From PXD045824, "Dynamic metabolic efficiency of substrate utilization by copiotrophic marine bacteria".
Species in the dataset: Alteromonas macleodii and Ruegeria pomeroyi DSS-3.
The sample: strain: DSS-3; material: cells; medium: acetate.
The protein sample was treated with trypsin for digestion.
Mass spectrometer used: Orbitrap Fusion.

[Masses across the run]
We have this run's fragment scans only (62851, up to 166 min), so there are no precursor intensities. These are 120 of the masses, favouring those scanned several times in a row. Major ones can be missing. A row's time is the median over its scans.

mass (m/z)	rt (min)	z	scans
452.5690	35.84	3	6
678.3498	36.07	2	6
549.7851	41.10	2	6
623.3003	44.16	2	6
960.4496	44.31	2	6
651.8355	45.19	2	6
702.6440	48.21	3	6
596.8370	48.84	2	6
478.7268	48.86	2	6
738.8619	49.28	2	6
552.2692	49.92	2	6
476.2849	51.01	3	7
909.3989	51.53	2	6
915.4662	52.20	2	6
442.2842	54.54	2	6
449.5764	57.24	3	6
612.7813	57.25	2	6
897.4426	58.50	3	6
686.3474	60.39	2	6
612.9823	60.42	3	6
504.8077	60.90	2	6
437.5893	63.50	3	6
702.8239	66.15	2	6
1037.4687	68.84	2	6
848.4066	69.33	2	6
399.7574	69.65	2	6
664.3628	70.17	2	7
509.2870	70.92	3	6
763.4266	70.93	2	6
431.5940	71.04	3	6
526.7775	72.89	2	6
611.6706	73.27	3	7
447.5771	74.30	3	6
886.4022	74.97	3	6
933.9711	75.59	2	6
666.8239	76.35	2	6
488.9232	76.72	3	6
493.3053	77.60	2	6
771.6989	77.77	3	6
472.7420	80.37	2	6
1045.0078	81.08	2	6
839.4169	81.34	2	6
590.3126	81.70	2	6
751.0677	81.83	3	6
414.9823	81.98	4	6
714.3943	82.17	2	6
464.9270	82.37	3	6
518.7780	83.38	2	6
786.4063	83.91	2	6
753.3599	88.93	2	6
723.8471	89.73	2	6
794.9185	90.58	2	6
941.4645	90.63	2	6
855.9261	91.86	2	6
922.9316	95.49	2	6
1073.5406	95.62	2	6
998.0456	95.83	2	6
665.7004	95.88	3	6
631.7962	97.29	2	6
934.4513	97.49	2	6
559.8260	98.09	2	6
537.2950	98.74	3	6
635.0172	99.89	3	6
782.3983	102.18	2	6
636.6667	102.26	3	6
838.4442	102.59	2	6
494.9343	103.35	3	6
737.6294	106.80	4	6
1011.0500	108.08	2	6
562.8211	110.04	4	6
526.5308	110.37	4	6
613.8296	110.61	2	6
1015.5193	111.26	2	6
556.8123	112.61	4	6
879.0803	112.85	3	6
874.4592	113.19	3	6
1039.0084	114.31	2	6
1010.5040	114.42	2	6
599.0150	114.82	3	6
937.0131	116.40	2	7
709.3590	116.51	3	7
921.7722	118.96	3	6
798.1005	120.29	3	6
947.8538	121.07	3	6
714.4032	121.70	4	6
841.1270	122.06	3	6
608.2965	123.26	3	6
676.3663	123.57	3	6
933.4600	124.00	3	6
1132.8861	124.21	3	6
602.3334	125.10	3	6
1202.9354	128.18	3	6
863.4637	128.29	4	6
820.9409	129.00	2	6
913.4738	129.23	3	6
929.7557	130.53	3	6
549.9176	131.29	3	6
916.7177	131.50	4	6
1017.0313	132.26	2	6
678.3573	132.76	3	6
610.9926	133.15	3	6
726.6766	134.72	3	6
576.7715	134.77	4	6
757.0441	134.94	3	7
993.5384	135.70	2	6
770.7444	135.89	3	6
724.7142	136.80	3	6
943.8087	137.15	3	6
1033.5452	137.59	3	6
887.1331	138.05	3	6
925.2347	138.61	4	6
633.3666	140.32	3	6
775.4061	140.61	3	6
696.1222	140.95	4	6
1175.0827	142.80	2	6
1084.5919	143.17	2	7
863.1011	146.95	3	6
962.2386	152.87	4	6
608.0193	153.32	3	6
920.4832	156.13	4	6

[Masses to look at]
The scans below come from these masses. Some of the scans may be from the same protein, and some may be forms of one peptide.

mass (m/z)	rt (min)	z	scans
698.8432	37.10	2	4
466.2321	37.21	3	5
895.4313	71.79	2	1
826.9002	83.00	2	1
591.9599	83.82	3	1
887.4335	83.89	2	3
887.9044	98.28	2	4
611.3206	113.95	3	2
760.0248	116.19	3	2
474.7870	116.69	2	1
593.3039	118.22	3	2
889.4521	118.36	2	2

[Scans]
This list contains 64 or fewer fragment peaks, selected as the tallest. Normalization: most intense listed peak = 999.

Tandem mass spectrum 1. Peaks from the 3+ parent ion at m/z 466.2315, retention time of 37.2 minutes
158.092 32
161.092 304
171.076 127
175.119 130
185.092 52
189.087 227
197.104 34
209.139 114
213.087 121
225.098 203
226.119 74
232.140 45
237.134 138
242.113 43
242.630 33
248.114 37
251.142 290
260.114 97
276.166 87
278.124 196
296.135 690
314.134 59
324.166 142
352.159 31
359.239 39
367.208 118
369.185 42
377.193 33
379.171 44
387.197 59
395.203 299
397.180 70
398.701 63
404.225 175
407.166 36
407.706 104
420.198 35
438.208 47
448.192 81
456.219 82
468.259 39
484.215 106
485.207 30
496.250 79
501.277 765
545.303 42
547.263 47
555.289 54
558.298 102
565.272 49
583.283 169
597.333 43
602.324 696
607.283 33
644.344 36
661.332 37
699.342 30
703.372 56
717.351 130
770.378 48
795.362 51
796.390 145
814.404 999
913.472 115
Candidates:
* STASHVPDTPQTR, 0.98
Source protein: AMP nucleosidase (SPO3342, Q5LN70)
Identified fragments: y1-NH3 (158.092) | a2 (161.092) | b2-H2O (171.076) | y1 (175.119) | internal-PD-CO (185.092) | b2 (189.087) | internal-SH-CO (197.104) | internal-HV-CO (209.139) | internal-PD (213.087) | internal-SH (225.098) | internal-PQ (226.119) | internal-HV (237.134) | b3-H2O (242.113) | y4-NH3²⁺ (242.630) | y4²⁺ (251.142) | y2 (276.166) | internal-ASH-H2O (278.124) | internal-ASH (296.135) | internal-PDT (314.134) | internal-SHV (324.166) | y3-NH3 (387.197) | internal-ASHV (395.203) | internal-TASH (397.180) | y7-H2O²⁺ (398.701) | y3 (404.225) | y7²⁺ (407.706) | a5 (456.219) | b5 (484.215) | y4 (501.277) | a6 (555.289) | b6-H2O (565.272) | b6 (583.283) | y5 (602.324) | y6-H2O (699.342) | y6 (717.351) | b8 (795.362) | y7-H2O (796.390) | y7 (814.404) | y8 (913.472)

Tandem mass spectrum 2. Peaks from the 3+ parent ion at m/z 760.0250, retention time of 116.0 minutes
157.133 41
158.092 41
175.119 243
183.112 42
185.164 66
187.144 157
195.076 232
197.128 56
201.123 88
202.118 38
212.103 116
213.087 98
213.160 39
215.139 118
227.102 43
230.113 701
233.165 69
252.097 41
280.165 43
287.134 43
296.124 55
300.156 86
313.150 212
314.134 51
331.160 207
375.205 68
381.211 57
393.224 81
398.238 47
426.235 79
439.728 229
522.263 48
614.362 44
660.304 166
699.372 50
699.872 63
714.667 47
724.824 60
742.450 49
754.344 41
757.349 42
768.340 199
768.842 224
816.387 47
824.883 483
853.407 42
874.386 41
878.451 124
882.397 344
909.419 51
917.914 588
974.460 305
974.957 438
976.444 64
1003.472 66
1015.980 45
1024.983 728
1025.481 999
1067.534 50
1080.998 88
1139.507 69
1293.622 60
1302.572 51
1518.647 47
Candidates:
* TQTLADLSEYYDEAREFAR, 0.99
Source protein: AMP nucleosidase (SPO3342, Q5LN70)
Identified fragments: y1-NH3 (158.092) | y1 (175.119) | internal-LS-H2O (183.112) | internal-TL-CO (187.144) | internal-TL-H2O (197.128) | internal-LS (201.123) | a2 (202.118) | b2-H2O (212.103) | b2-NH3 (213.087) | internal-TL (215.139) | b2 (230.113) | internal-LAD (300.156) | b3-H2O (313.150) | b3-NH3 (314.134) | b3 (331.160) | y6²⁺ (375.205) | y3 (393.224) | b4-H2O (426.235) | y7²⁺ (439.728) | y4 (522.263) | y10²⁺ (660.304) | y11²⁺ (724.824) | p-NH3³⁺ (754.344) | y12²⁺ (768.340) | y12²⁺ iso1 (768.842) | y13²⁺ (824.883) | y7 (878.451) | y14²⁺ (882.397) | y15²⁺ (917.914) | y16²⁺ (974.460) | y16²⁺ iso1 (974.957) | y8-NH3 (976.444) | y17-H2O²⁺ (1015.980) | y17²⁺ (1024.983) | y17²⁺ iso1 (1025.481) | y9-NH3 (1139.507) | y10-NH3 (1302.572) | y12-NH3 (1518.647)

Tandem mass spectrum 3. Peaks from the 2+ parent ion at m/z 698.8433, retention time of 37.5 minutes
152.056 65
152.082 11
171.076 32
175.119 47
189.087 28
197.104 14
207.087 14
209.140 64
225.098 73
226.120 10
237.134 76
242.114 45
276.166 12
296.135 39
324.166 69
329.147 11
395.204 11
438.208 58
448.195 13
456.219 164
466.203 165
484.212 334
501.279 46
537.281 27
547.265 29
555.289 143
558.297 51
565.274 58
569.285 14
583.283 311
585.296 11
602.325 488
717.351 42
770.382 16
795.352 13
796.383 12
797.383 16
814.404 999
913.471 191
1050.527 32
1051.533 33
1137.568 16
Same neutral mass as scan 1, in a different charge state and at about the same time. The peaks in common include that scan's b8, y1, y2, y4, y5, y6, y7 and y8.
Candidates:
* STASHVPDTPQTR, 0.99
Source protein: AMP nucleosidase (SPO3342, Q5LN70)
Identified fragments: b2-H2O (171.076) | y1 (175.119) | b2 (189.087) | internal-SH-CO (197.104) | internal-SH-H2O (207.087) | internal-HV-CO (209.140) | internal-SH (225.098) | internal-PQ (226.120) | internal-HV (237.134) | b3-H2O (242.114) | y2 (276.166) | internal-ASH (296.135) | internal-SHV (324.166) | b4-H2O (329.147) | internal-ASHV (395.204) | a5 (456.219) | b5-H2O (466.203) | b5 (484.212) | y4 (501.279) | a6 (555.289) | b6-H2O (565.274) | y10²⁺ (569.285) | b6 (583.283) | y5-NH3 (585.296) | y5 (602.325) | y6 (717.351) | b8 (795.352) | y7-H2O (796.383) | y7-NH3 (797.383) | y7 (814.404) | y8 (913.471) | y9 (1050.527) | y9 iso1 (1051.533) | y10 (1137.568)

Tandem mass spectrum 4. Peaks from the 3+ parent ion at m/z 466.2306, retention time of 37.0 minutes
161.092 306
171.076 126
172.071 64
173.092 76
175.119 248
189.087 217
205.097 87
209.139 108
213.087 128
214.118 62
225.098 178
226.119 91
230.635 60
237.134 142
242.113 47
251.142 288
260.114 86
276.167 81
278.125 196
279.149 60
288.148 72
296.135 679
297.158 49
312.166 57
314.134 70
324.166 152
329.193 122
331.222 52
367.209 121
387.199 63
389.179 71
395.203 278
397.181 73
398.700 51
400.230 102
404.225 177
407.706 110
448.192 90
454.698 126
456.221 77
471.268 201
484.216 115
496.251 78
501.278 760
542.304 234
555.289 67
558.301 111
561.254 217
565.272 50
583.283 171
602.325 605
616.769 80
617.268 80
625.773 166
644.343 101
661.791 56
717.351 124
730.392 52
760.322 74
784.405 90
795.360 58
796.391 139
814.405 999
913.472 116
Same neutral mass as scan 3, in a different charge state. Recurring here: that scan's b8, y1, y2, y4, y5, y6, y7 and y8.
Candidates:
* STASHVPDTPQTR, 0.99
Source protein: AMP nucleosidase (SPO3342, Q5LN70)
Identified fragments: a2 (161.092) | b2-H2O (171.076) | internal-TA (173.092) | y1 (175.119) | b2 (189.087) | internal-HV-CO (209.139) | internal-PD (213.087) | internal-SH (225.098) | internal-PQ (226.119) | internal-HV (237.134) | b3-H2O (242.113) | y4²⁺ (251.142) | y2 (276.167) | internal-ASH-H2O (278.125) | internal-ASH (296.135) | internal-PDT (314.134) | internal-SHV (324.166) | y3-NH3 (387.199) | b8-H2O²⁺ (389.179) | internal-ASHV (395.203) | internal-TASH (397.181) | y7-H2O²⁺ (398.700) | y3 (404.225) | y7²⁺ (407.706) | a5 (456.221) | b5 (484.216) | y4 (501.278) | a6 (555.289) | b6-H2O (565.272) | b6 (583.283) | y5 (602.325) | y6 (717.351) | b8 (795.360) | y7-H2O (796.391) | y7 (814.405) | y8 (913.472)

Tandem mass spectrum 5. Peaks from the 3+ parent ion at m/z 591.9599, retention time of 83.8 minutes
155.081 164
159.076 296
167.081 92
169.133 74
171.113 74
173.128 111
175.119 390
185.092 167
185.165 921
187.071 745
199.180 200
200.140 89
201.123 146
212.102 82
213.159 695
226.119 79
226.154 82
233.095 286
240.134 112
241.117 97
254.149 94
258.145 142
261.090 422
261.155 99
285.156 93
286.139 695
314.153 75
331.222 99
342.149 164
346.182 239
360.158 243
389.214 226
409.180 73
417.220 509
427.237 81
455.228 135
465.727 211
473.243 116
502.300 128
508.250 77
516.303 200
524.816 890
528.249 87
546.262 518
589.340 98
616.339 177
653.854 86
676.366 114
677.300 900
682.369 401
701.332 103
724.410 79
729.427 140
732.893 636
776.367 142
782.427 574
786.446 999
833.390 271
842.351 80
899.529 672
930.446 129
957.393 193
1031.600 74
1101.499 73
Candidates:
* EMVIVTGGGPGVMEAGNR, 0.99
Source protein: AMP nucleosidase (SPO3342, Q5LN70)
Identified fragments: y1 (175.119) | internal-GGP (212.102) | a2 (233.095) | internal-VTG-H2O (240.134) | internal-PGV (254.149) | internal-VTG (258.145) | b2 (261.090) | b3-H2O (342.149) | y3 (346.182) | b3 (360.158) | y4 (417.220) | b4-H2O (455.228) | y9²⁺ (465.727) | b4 (473.243) | y5-H2O (528.249) | y5 (546.262) | y6 (677.300) | y7 (776.367) | y8 (833.390) | y9 (930.446) | y12 (1101.499)

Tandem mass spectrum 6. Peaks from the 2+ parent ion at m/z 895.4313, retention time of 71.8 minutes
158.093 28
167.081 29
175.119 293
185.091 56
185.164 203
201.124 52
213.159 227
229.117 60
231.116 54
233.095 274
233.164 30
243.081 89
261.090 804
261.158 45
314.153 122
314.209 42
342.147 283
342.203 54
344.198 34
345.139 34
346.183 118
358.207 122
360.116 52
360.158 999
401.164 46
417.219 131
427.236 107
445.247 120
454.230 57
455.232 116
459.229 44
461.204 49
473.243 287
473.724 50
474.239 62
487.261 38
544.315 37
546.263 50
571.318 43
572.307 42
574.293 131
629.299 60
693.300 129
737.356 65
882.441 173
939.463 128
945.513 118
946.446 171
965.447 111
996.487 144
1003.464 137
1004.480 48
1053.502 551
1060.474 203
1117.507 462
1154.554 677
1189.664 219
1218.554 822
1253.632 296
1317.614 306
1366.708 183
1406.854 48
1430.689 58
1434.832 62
Against scan 5, this peptide measures about 15.99 Da heavier. Shared peaks include that scan's b2, b3, b4, y1, y3, y4 and y5. Moved by the same mass, divided by the ion's charge: that scan's y6 to 693.300, y9 to 946.446, y9²⁺ to 473.724, y12 to 1117.507.
Candidates:
* EMVIVTGGGPGVM[Oxidation]EAGNR, 0.99
Source protein: AMP nucleosidase (SPO3342, Q5LN70)
Identified fragments: y1-NH3 (158.093) | y1 (175.119) | internal-VI-CO (185.164) | internal-VT (201.124) | internal-VI (213.159) | internal-MV (231.116) | a2 (233.095) | b2-H2O (243.081) | b2 (261.090) | internal-IVT (314.209) | b3-H2O (342.147) | internal-MVI (344.198) | y3 (346.183) | b3 (360.158) | y4 (417.219) | a4 (445.247) | b4-H2O (455.232) | b4 (473.243) | y9²⁺ (473.724) | a5 (544.315) | y5 (546.263) | b5 (572.307) | y6-CH4SO (629.299) | y6 (693.300) | y9-CH4SO (882.441) | y10-CH4SO (939.463) | y9 (946.446) | y11-CH4SO (996.487) | y10 (1003.464) | y12-CH4SO (1053.502) | y11 (1060.474) | y12 (1117.507) | y13-CH4SO (1154.554) | y13 (1218.554) | y14 (1317.614) | y15-CH4SO (1366.708) | y15 (1430.689)

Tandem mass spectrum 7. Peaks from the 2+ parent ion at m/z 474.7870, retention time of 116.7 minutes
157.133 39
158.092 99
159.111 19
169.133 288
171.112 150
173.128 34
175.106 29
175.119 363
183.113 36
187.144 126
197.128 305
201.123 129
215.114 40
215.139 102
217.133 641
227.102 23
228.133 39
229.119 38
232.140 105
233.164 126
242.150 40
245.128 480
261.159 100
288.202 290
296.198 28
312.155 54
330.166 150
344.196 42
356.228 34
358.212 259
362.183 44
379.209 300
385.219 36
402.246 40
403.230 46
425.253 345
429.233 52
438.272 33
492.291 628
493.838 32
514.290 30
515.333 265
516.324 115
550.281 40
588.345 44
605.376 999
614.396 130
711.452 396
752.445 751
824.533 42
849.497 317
Candidates:
* VPFLLFGR, 0.99
Source protein: AMP nucleosidase (SPO3342, Q5LN70)
Identified fragments: y1-NH3 (158.092) | a2 (169.133) | y1 (175.119) | b2 (197.128) | y2-NH3 (215.114) | internal-PF-CO (217.133) | y2 (232.140) | internal-FL-CO (233.164) | internal-PF (245.128) | internal-FL (261.159) | b3 (344.196) | internal-PFL (358.212) | y3-NH3 (362.183) | y3 (379.209) | y7²⁺ (425.253) | y4 (492.291) | y5-NH3 (588.345) | y5 (605.376) | y6 (752.445) | y7 (849.497)
Probably mixed in: AVVTLDLPVIQVR, charge 3, m/z 474.96; its peaks: b2 (171.112) | y3 (402.246) | y4 (515.333) | y5 (614.396) | y6 (711.452) | y7 (824.533)

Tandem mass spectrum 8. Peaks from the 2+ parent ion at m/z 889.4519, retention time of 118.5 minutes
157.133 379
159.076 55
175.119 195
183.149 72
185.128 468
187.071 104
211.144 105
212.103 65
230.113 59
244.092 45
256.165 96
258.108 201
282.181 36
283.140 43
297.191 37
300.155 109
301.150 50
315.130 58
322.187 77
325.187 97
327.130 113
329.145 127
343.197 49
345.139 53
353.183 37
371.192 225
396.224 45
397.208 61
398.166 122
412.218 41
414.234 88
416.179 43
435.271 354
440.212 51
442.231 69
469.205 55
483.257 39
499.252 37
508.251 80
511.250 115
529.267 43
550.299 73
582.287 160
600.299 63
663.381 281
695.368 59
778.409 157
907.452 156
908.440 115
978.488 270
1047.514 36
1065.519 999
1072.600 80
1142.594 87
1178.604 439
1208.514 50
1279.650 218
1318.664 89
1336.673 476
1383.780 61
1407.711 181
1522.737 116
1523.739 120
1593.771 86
Candidates:
* ALADAGTISAEDLDLFR, 0.99
Source protein: AMP nucleosidase (SPO3342, Q5LN70)
Identified fragments: a2 (157.133) | internal-GT (159.076) | y1 (175.119) | b2 (185.128) | internal-AD (187.071) | internal-AGT-H2O (212.103) | internal-AGT (230.113) | internal-DAG (244.092) | b3 (256.165) | internal-ADA (258.108) | internal-LAD (300.155) | internal-ADAG (315.130) | y2 (322.187) | a4 (343.197) | internal-DAGT (345.139) | b4-H2O (353.183) | b4 (371.192) | a5 (414.234) | y3 (435.271) | b5 (442.231) | b6 (499.252) | y4 (550.299) | b7-H2O (582.287) | b7 (600.299) | y5 (663.381) | b8-H2O (695.368) | y6 (778.409) | y7 (907.452) | y8 (978.488) | y9-H2O (1047.514) | y9 (1065.519) | y10 (1178.604) | y11 (1279.650) | y12-H2O (1318.664) | y12 (1336.673) | y13 (1407.711) | y14 (1522.737) | y14 iso1 (1523.739) | y15 (1593.771)

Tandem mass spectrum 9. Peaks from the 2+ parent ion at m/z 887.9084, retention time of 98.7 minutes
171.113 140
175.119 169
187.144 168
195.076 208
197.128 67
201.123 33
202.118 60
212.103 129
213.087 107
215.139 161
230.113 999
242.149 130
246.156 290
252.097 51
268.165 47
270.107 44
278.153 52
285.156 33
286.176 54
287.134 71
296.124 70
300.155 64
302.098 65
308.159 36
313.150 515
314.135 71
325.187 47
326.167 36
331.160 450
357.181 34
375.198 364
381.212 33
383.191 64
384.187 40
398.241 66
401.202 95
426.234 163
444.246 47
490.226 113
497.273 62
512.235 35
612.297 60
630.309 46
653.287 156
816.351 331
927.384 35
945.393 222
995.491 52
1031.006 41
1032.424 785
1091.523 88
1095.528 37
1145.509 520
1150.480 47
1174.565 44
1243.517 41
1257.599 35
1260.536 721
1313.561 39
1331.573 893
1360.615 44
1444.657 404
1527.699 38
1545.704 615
Relative to scan 2, the neutral mass is about 503.25 Da lighter. Recurring here: scan 2's b2, b3 and y1. Moved by the same mass: that scan's y7 to 375.198 (y3 here).
Candidates:
* TQTLADLSEYYDEAR, 0.99
Source protein: AMP nucleosidase (SPO3342, Q5LN70)
Identified fragments: y1 (175.119) | internal-TL-CO (187.144) | internal-TL-H2O (197.128) | internal-LS (201.123) | a2 (202.118) | b2-H2O (212.103) | b2-NH3 (213.087) | internal-TL (215.139) | b2 (230.113) | y2 (246.156) | internal-TLA-H2O (268.165) | internal-TLA (286.176) | internal-LAD (300.155) | b3-H2O (313.150) | b3-NH3 (314.135) | b3 (331.160) | y3 (375.198) | internal-TLAD (401.202) | b4-H2O (426.234) | b4 (444.246) | y4 (490.226) | b5-H2O (497.273) | b6-H2O (612.297) | b6 (630.309) | y5 (653.287) | y6 (816.351) | y7-H2O (927.384) | y7 (945.393) | y8 (1032.424) | y9 (1145.509) | y10-NH3 (1243.517) | y10 (1260.536) | y11-H2O (1313.561) | y11 (1331.573) | y12 (1444.657) | y13-H2O (1527.699) | y13 (1545.704)

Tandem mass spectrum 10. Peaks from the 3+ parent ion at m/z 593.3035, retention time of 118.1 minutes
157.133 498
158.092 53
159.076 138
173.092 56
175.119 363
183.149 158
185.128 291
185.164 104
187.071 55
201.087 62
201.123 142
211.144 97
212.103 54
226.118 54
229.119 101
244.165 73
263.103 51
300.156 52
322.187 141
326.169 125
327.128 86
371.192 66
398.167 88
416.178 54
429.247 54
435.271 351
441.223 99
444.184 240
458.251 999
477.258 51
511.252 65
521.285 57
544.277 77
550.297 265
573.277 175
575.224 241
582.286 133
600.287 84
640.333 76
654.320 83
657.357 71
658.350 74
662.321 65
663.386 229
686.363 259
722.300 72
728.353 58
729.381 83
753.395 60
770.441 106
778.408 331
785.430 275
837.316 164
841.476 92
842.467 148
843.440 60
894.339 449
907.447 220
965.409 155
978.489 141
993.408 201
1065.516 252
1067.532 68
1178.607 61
Same neutral mass as scan 8, at another charge and at about the same time. The peaks in common include that scan's y3, y4, y5, y6, y7, y8, y9 and y10.
Candidates:
* ALADAGTISAEDLDLFR, 0.99
Source protein: AMP nucleosidase (SPO3342, Q5LN70)
Identified fragments: a2 (157.133) | y1-NH3 (158.092) | y1 (175.119) | b2 (185.128) | internal-LAD (300.156) | y2 (322.187) | b4 (371.192) | y3 (435.271) | y4 (550.297) | b7-H2O (582.286) | y11²⁺ (640.333) | y5 (663.386) | y6 (778.408) | y7 (907.447) | y8 (978.489) | y9 (1065.516) | y10 (1178.607)
Probably mixed in: RGDDMFDGVVLDPWR, charge 3, m/z 593.28; its peaks: b4 (444.184) | y3 (458.251) | y4 (573.277) | b5 (575.224) | y5 (686.363) | y6 (785.430) | b7 (837.316) | b8 (894.339) | b9 (993.408)

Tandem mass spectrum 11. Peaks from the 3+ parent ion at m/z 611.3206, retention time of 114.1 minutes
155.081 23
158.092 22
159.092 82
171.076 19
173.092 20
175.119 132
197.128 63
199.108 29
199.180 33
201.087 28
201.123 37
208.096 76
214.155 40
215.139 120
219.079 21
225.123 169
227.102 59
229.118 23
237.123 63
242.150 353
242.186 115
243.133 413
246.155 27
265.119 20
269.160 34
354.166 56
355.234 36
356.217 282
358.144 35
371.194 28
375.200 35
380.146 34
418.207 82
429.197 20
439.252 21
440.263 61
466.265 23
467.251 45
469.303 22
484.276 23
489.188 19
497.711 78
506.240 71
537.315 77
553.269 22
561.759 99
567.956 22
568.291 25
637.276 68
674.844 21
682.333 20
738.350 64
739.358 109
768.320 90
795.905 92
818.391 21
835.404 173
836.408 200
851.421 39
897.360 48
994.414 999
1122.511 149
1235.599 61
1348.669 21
Candidates:
* LQLELLKPEMMMAER, 0.99
Source protein: AMP nucleosidase (SPO3342, Q5LN70)
Identified fragments: y1-NH3 (158.092) | internal-AE-CO (173.092) | y1 (175.119) | internal-PE-CO (199.108) | internal-AE (201.087) | a2 (214.155) | internal-LE-CO (215.139) | b2-NH3 (225.123) | internal-PE (227.102) | b2 (242.150) | internal-LK (242.186) | internal-LE (243.133) | b3 (355.234) | internal-LEL (356.217) | internal-PEM (358.144) | internal-QLE (371.194) | y3 (375.200) | b4-H2O (466.265) | b4-NH3 (467.251) | internal-LELL (469.303) | b4 (484.276) | y8²⁺ (497.711) | y4 (506.240) | y9²⁺ (561.759) | y5 (637.276) | y11²⁺ (674.844) | y12²⁺ (739.358) | y6 (768.320) | y13²⁺ (795.905) | y14-NH3²⁺ (851.421) | y7 (897.360) | y8 (994.414) | y9 (1122.511) | y10 (1235.599) | y11 (1348.669)

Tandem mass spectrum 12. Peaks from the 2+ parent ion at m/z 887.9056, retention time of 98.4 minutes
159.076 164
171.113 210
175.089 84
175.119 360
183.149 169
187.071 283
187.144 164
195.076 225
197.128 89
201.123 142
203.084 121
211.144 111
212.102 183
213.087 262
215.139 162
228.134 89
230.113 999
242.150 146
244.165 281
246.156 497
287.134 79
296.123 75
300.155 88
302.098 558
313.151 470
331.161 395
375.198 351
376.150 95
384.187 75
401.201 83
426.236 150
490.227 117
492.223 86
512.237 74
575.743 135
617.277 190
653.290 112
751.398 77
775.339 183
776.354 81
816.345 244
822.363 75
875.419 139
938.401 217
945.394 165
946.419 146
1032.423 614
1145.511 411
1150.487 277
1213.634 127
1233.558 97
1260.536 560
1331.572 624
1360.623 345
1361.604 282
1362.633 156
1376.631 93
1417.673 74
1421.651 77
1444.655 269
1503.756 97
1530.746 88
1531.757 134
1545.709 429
Same precursor as scan 9 and at about the same time. Shared peaks include that scan's y6, y7, y8, y9, y10, y11, y12 and y13.
Candidates:
* TQTLADLSEYYDEAR, 0.99
Source protein: AMP nucleosidase (SPO3342, Q5LN70)
Identified fragments: internal-AD-CO (159.076) | y1 (175.119) | internal-AD (187.071) | internal-TL-CO (187.144) | internal-TL-H2O (197.128) | internal-LS (201.123) | b2-H2O (212.102) | b2-NH3 (213.087) | internal-TL (215.139) | b2 (230.113) | y2 (246.156) | internal-LAD (300.155) | b3-H2O (313.151) | b3 (331.161) | y3 (375.198) | internal-TLAD (401.201) | b4-H2O (426.236) | y4 (490.227) | y5 (653.290) | y6 (816.345) | y7 (945.394) | y8 (1032.423) | y9 (1145.511) | y10 (1260.536) | y11 (1331.572) | y12 (1444.655) | y13 (1545.709)

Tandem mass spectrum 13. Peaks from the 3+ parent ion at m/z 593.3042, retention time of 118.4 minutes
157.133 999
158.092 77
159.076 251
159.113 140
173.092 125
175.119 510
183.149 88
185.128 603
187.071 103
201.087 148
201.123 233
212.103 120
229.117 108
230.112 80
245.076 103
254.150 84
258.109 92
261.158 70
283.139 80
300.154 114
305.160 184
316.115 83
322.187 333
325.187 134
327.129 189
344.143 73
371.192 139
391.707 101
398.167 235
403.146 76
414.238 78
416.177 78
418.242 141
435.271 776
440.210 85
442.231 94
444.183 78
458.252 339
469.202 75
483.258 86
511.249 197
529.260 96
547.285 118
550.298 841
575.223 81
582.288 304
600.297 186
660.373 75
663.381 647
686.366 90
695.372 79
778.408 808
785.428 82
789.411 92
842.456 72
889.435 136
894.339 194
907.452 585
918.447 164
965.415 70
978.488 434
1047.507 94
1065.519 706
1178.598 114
The same neutral mass as scan 8, at another charge and at about the same time. The peaks in common include that scan's y3, y4, y5, y6, y7, y8, y9 and y10.
Candidates:
* ALADAGTISAEDLDLFR, 0.99
Source protein: AMP nucleosidase (SPO3342, Q5LN70)
Identified fragments: a2 (157.133) | y1-NH3 (158.092) | internal-GT (159.076) | internal-AE-CO (173.092) | y1 (175.119) | b2 (185.128) | internal-AD (187.071) | internal-AE (201.087) | internal-IS (201.123) | internal-AGT-H2O (212.103) | internal-DL (229.117) | internal-AGT (230.112) | internal-ED (245.076) | internal-ADA (258.109) | internal-LF (261.158) | internal-LAD (300.154) | y2-NH3 (305.160) | internal-AED (316.115) | y2 (322.187) | internal-DLD (344.143) | b4 (371.192) | internal-SAED (403.146) | a5 (414.238) | y3-NH3 (418.242) | y3 (435.271) | b5 (442.231) | y4 (550.298) | b7-H2O (582.288) | b7 (600.297) | y5 (663.381) | b8-H2O (695.372) | y6 (778.408) | y7-H2O (889.435) | y7 (907.452) | y8 (978.488) | y9-H2O (1047.507) | y9 (1065.519) | y10 (1178.598)
Probably mixed in: RGDDMFDGVVLDPWR, charge 3, m/z 593.28; its peaks: b4 (444.183) | y3 (458.252) | b5 (575.223) | y5 (686.366) | y6 (785.428) | b8 (894.339)

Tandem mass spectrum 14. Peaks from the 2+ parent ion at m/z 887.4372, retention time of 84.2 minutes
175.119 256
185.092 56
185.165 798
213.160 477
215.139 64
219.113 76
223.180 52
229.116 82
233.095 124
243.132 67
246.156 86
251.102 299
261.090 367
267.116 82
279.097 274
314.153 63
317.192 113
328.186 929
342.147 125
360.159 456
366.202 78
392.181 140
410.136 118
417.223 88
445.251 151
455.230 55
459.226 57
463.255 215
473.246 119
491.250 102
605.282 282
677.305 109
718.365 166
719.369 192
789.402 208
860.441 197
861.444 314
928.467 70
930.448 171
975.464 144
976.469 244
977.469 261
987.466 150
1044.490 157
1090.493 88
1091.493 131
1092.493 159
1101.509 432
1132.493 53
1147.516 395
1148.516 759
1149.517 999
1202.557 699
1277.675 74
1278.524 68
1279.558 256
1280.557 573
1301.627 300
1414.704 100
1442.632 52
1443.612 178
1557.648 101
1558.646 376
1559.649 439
The same neutral mass as scan 5, in a different charge state and at about the same time. The peaks in common include that scan's b2, b3, b4, y1, y4, y6, y9 and y12.
Candidates:
* EMVIVTGGGPGVMEAGNR, 0.99
Source protein: AMP nucleosidase (SPO3342, Q5LN70)
Identified fragments: y1 (175.119) | a2 (233.095) | b2 (261.090) | b3-H2O (342.147) | b3 (360.159) | y4 (417.223) | a4 (445.251) | b4-H2O (455.230) | b4 (473.246) | y6 (677.305) | y9 (930.448) | y10 (987.466) | y11 (1044.490) | y12 (1101.509) | y13 (1202.557) | y14 (1301.627) | y15 (1414.704)

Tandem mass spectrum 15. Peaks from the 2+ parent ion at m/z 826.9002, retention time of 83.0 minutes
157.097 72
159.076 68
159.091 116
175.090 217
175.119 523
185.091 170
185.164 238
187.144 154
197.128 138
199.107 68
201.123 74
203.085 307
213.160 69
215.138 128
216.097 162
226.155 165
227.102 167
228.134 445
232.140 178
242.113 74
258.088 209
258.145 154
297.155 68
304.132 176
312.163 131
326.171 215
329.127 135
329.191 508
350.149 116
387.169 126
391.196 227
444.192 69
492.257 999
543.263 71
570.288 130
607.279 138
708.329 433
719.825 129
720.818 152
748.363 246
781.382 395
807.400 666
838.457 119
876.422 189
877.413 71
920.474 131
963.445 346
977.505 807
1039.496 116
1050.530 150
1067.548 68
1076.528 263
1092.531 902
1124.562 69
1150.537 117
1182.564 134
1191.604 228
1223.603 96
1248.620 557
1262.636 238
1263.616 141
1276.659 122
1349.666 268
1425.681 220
Candidates:
* MATTGVDGIVTDYPGR, 0.99
Source protein: Glycerophosphoryl diester phosphodiesterase, putative (SPO0236, Q5LX22)
Identified fragments: internal-GV (157.097) | internal-TG (159.076) | a2 (175.090) | y1 (175.119) | internal-IV-CO (185.164) | internal-VT (201.123) | b2 (203.085) | internal-IV (213.160) | y2 (232.140) | internal-TGV (258.145) | b3 (304.132) | y3-NH3 (312.163) | y3 (329.191) | b4-H2O (387.169) | b5-H2O (444.192) | y4 (492.257) | b6-H2O (543.263) | y5 (607.279) | y6 (708.329) | y7 (807.400) | y8 (920.474) | y9 (977.505) | y10 (1092.531) | y11 (1191.604) | y12 (1248.620) | y13 (1349.666)

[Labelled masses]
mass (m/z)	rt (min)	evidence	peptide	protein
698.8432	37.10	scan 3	STASHVPDTPQTR	AMP nucleosidase (Q5LN70)
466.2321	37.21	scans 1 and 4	STASHVPDTPQTR	AMP nucleosidase (Q5LN70)
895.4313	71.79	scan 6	EMVIVTGGGPGVM[Oxidation]EAGNR	AMP nucleosidase (Q5LN70)
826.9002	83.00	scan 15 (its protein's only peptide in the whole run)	MATTGVDGIVTDYPGR	Glycerophosphoryl diester phosphodiesterase, putative (Q5LX22) (rests on one peptide)
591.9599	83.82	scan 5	EMVIVTGGGPGVMEAGNR	AMP nucleosidase (Q5LN70)
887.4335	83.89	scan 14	EMVIVTGGGPGVMEAGNR	AMP nucleosidase (Q5LN70)
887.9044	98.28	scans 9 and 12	TQTLADLSEYYDEAR	AMP nucleosidase (Q5LN70)
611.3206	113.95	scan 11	LQLELLKPEMMMAER	AMP nucleosidase (Q5LN70)
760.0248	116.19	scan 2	TQTLADLSEYYDEAREFAR	AMP nucleosidase (Q5LN70)
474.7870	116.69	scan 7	VPFLLFGR	AMP nucleosidase (Q5LN70)
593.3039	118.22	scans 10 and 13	ALADAGTISAEDLDLFR	AMP nucleosidase (Q5LN70)
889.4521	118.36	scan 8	ALADAGTISAEDLDLFR	AMP nucleosidase (Q5LN70)

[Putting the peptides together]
- Scans 1, 2, 3, 4, 5, 6, 7, 8, 9, 10, 11, 12, 13 and 14: 7 peptides of AMP nucleosidase (SPO3342, Q5LN70). These scans cover residues 28-40, 64-78, 103-121, 134-151, 230-237 and 248-264 of its 291 residues.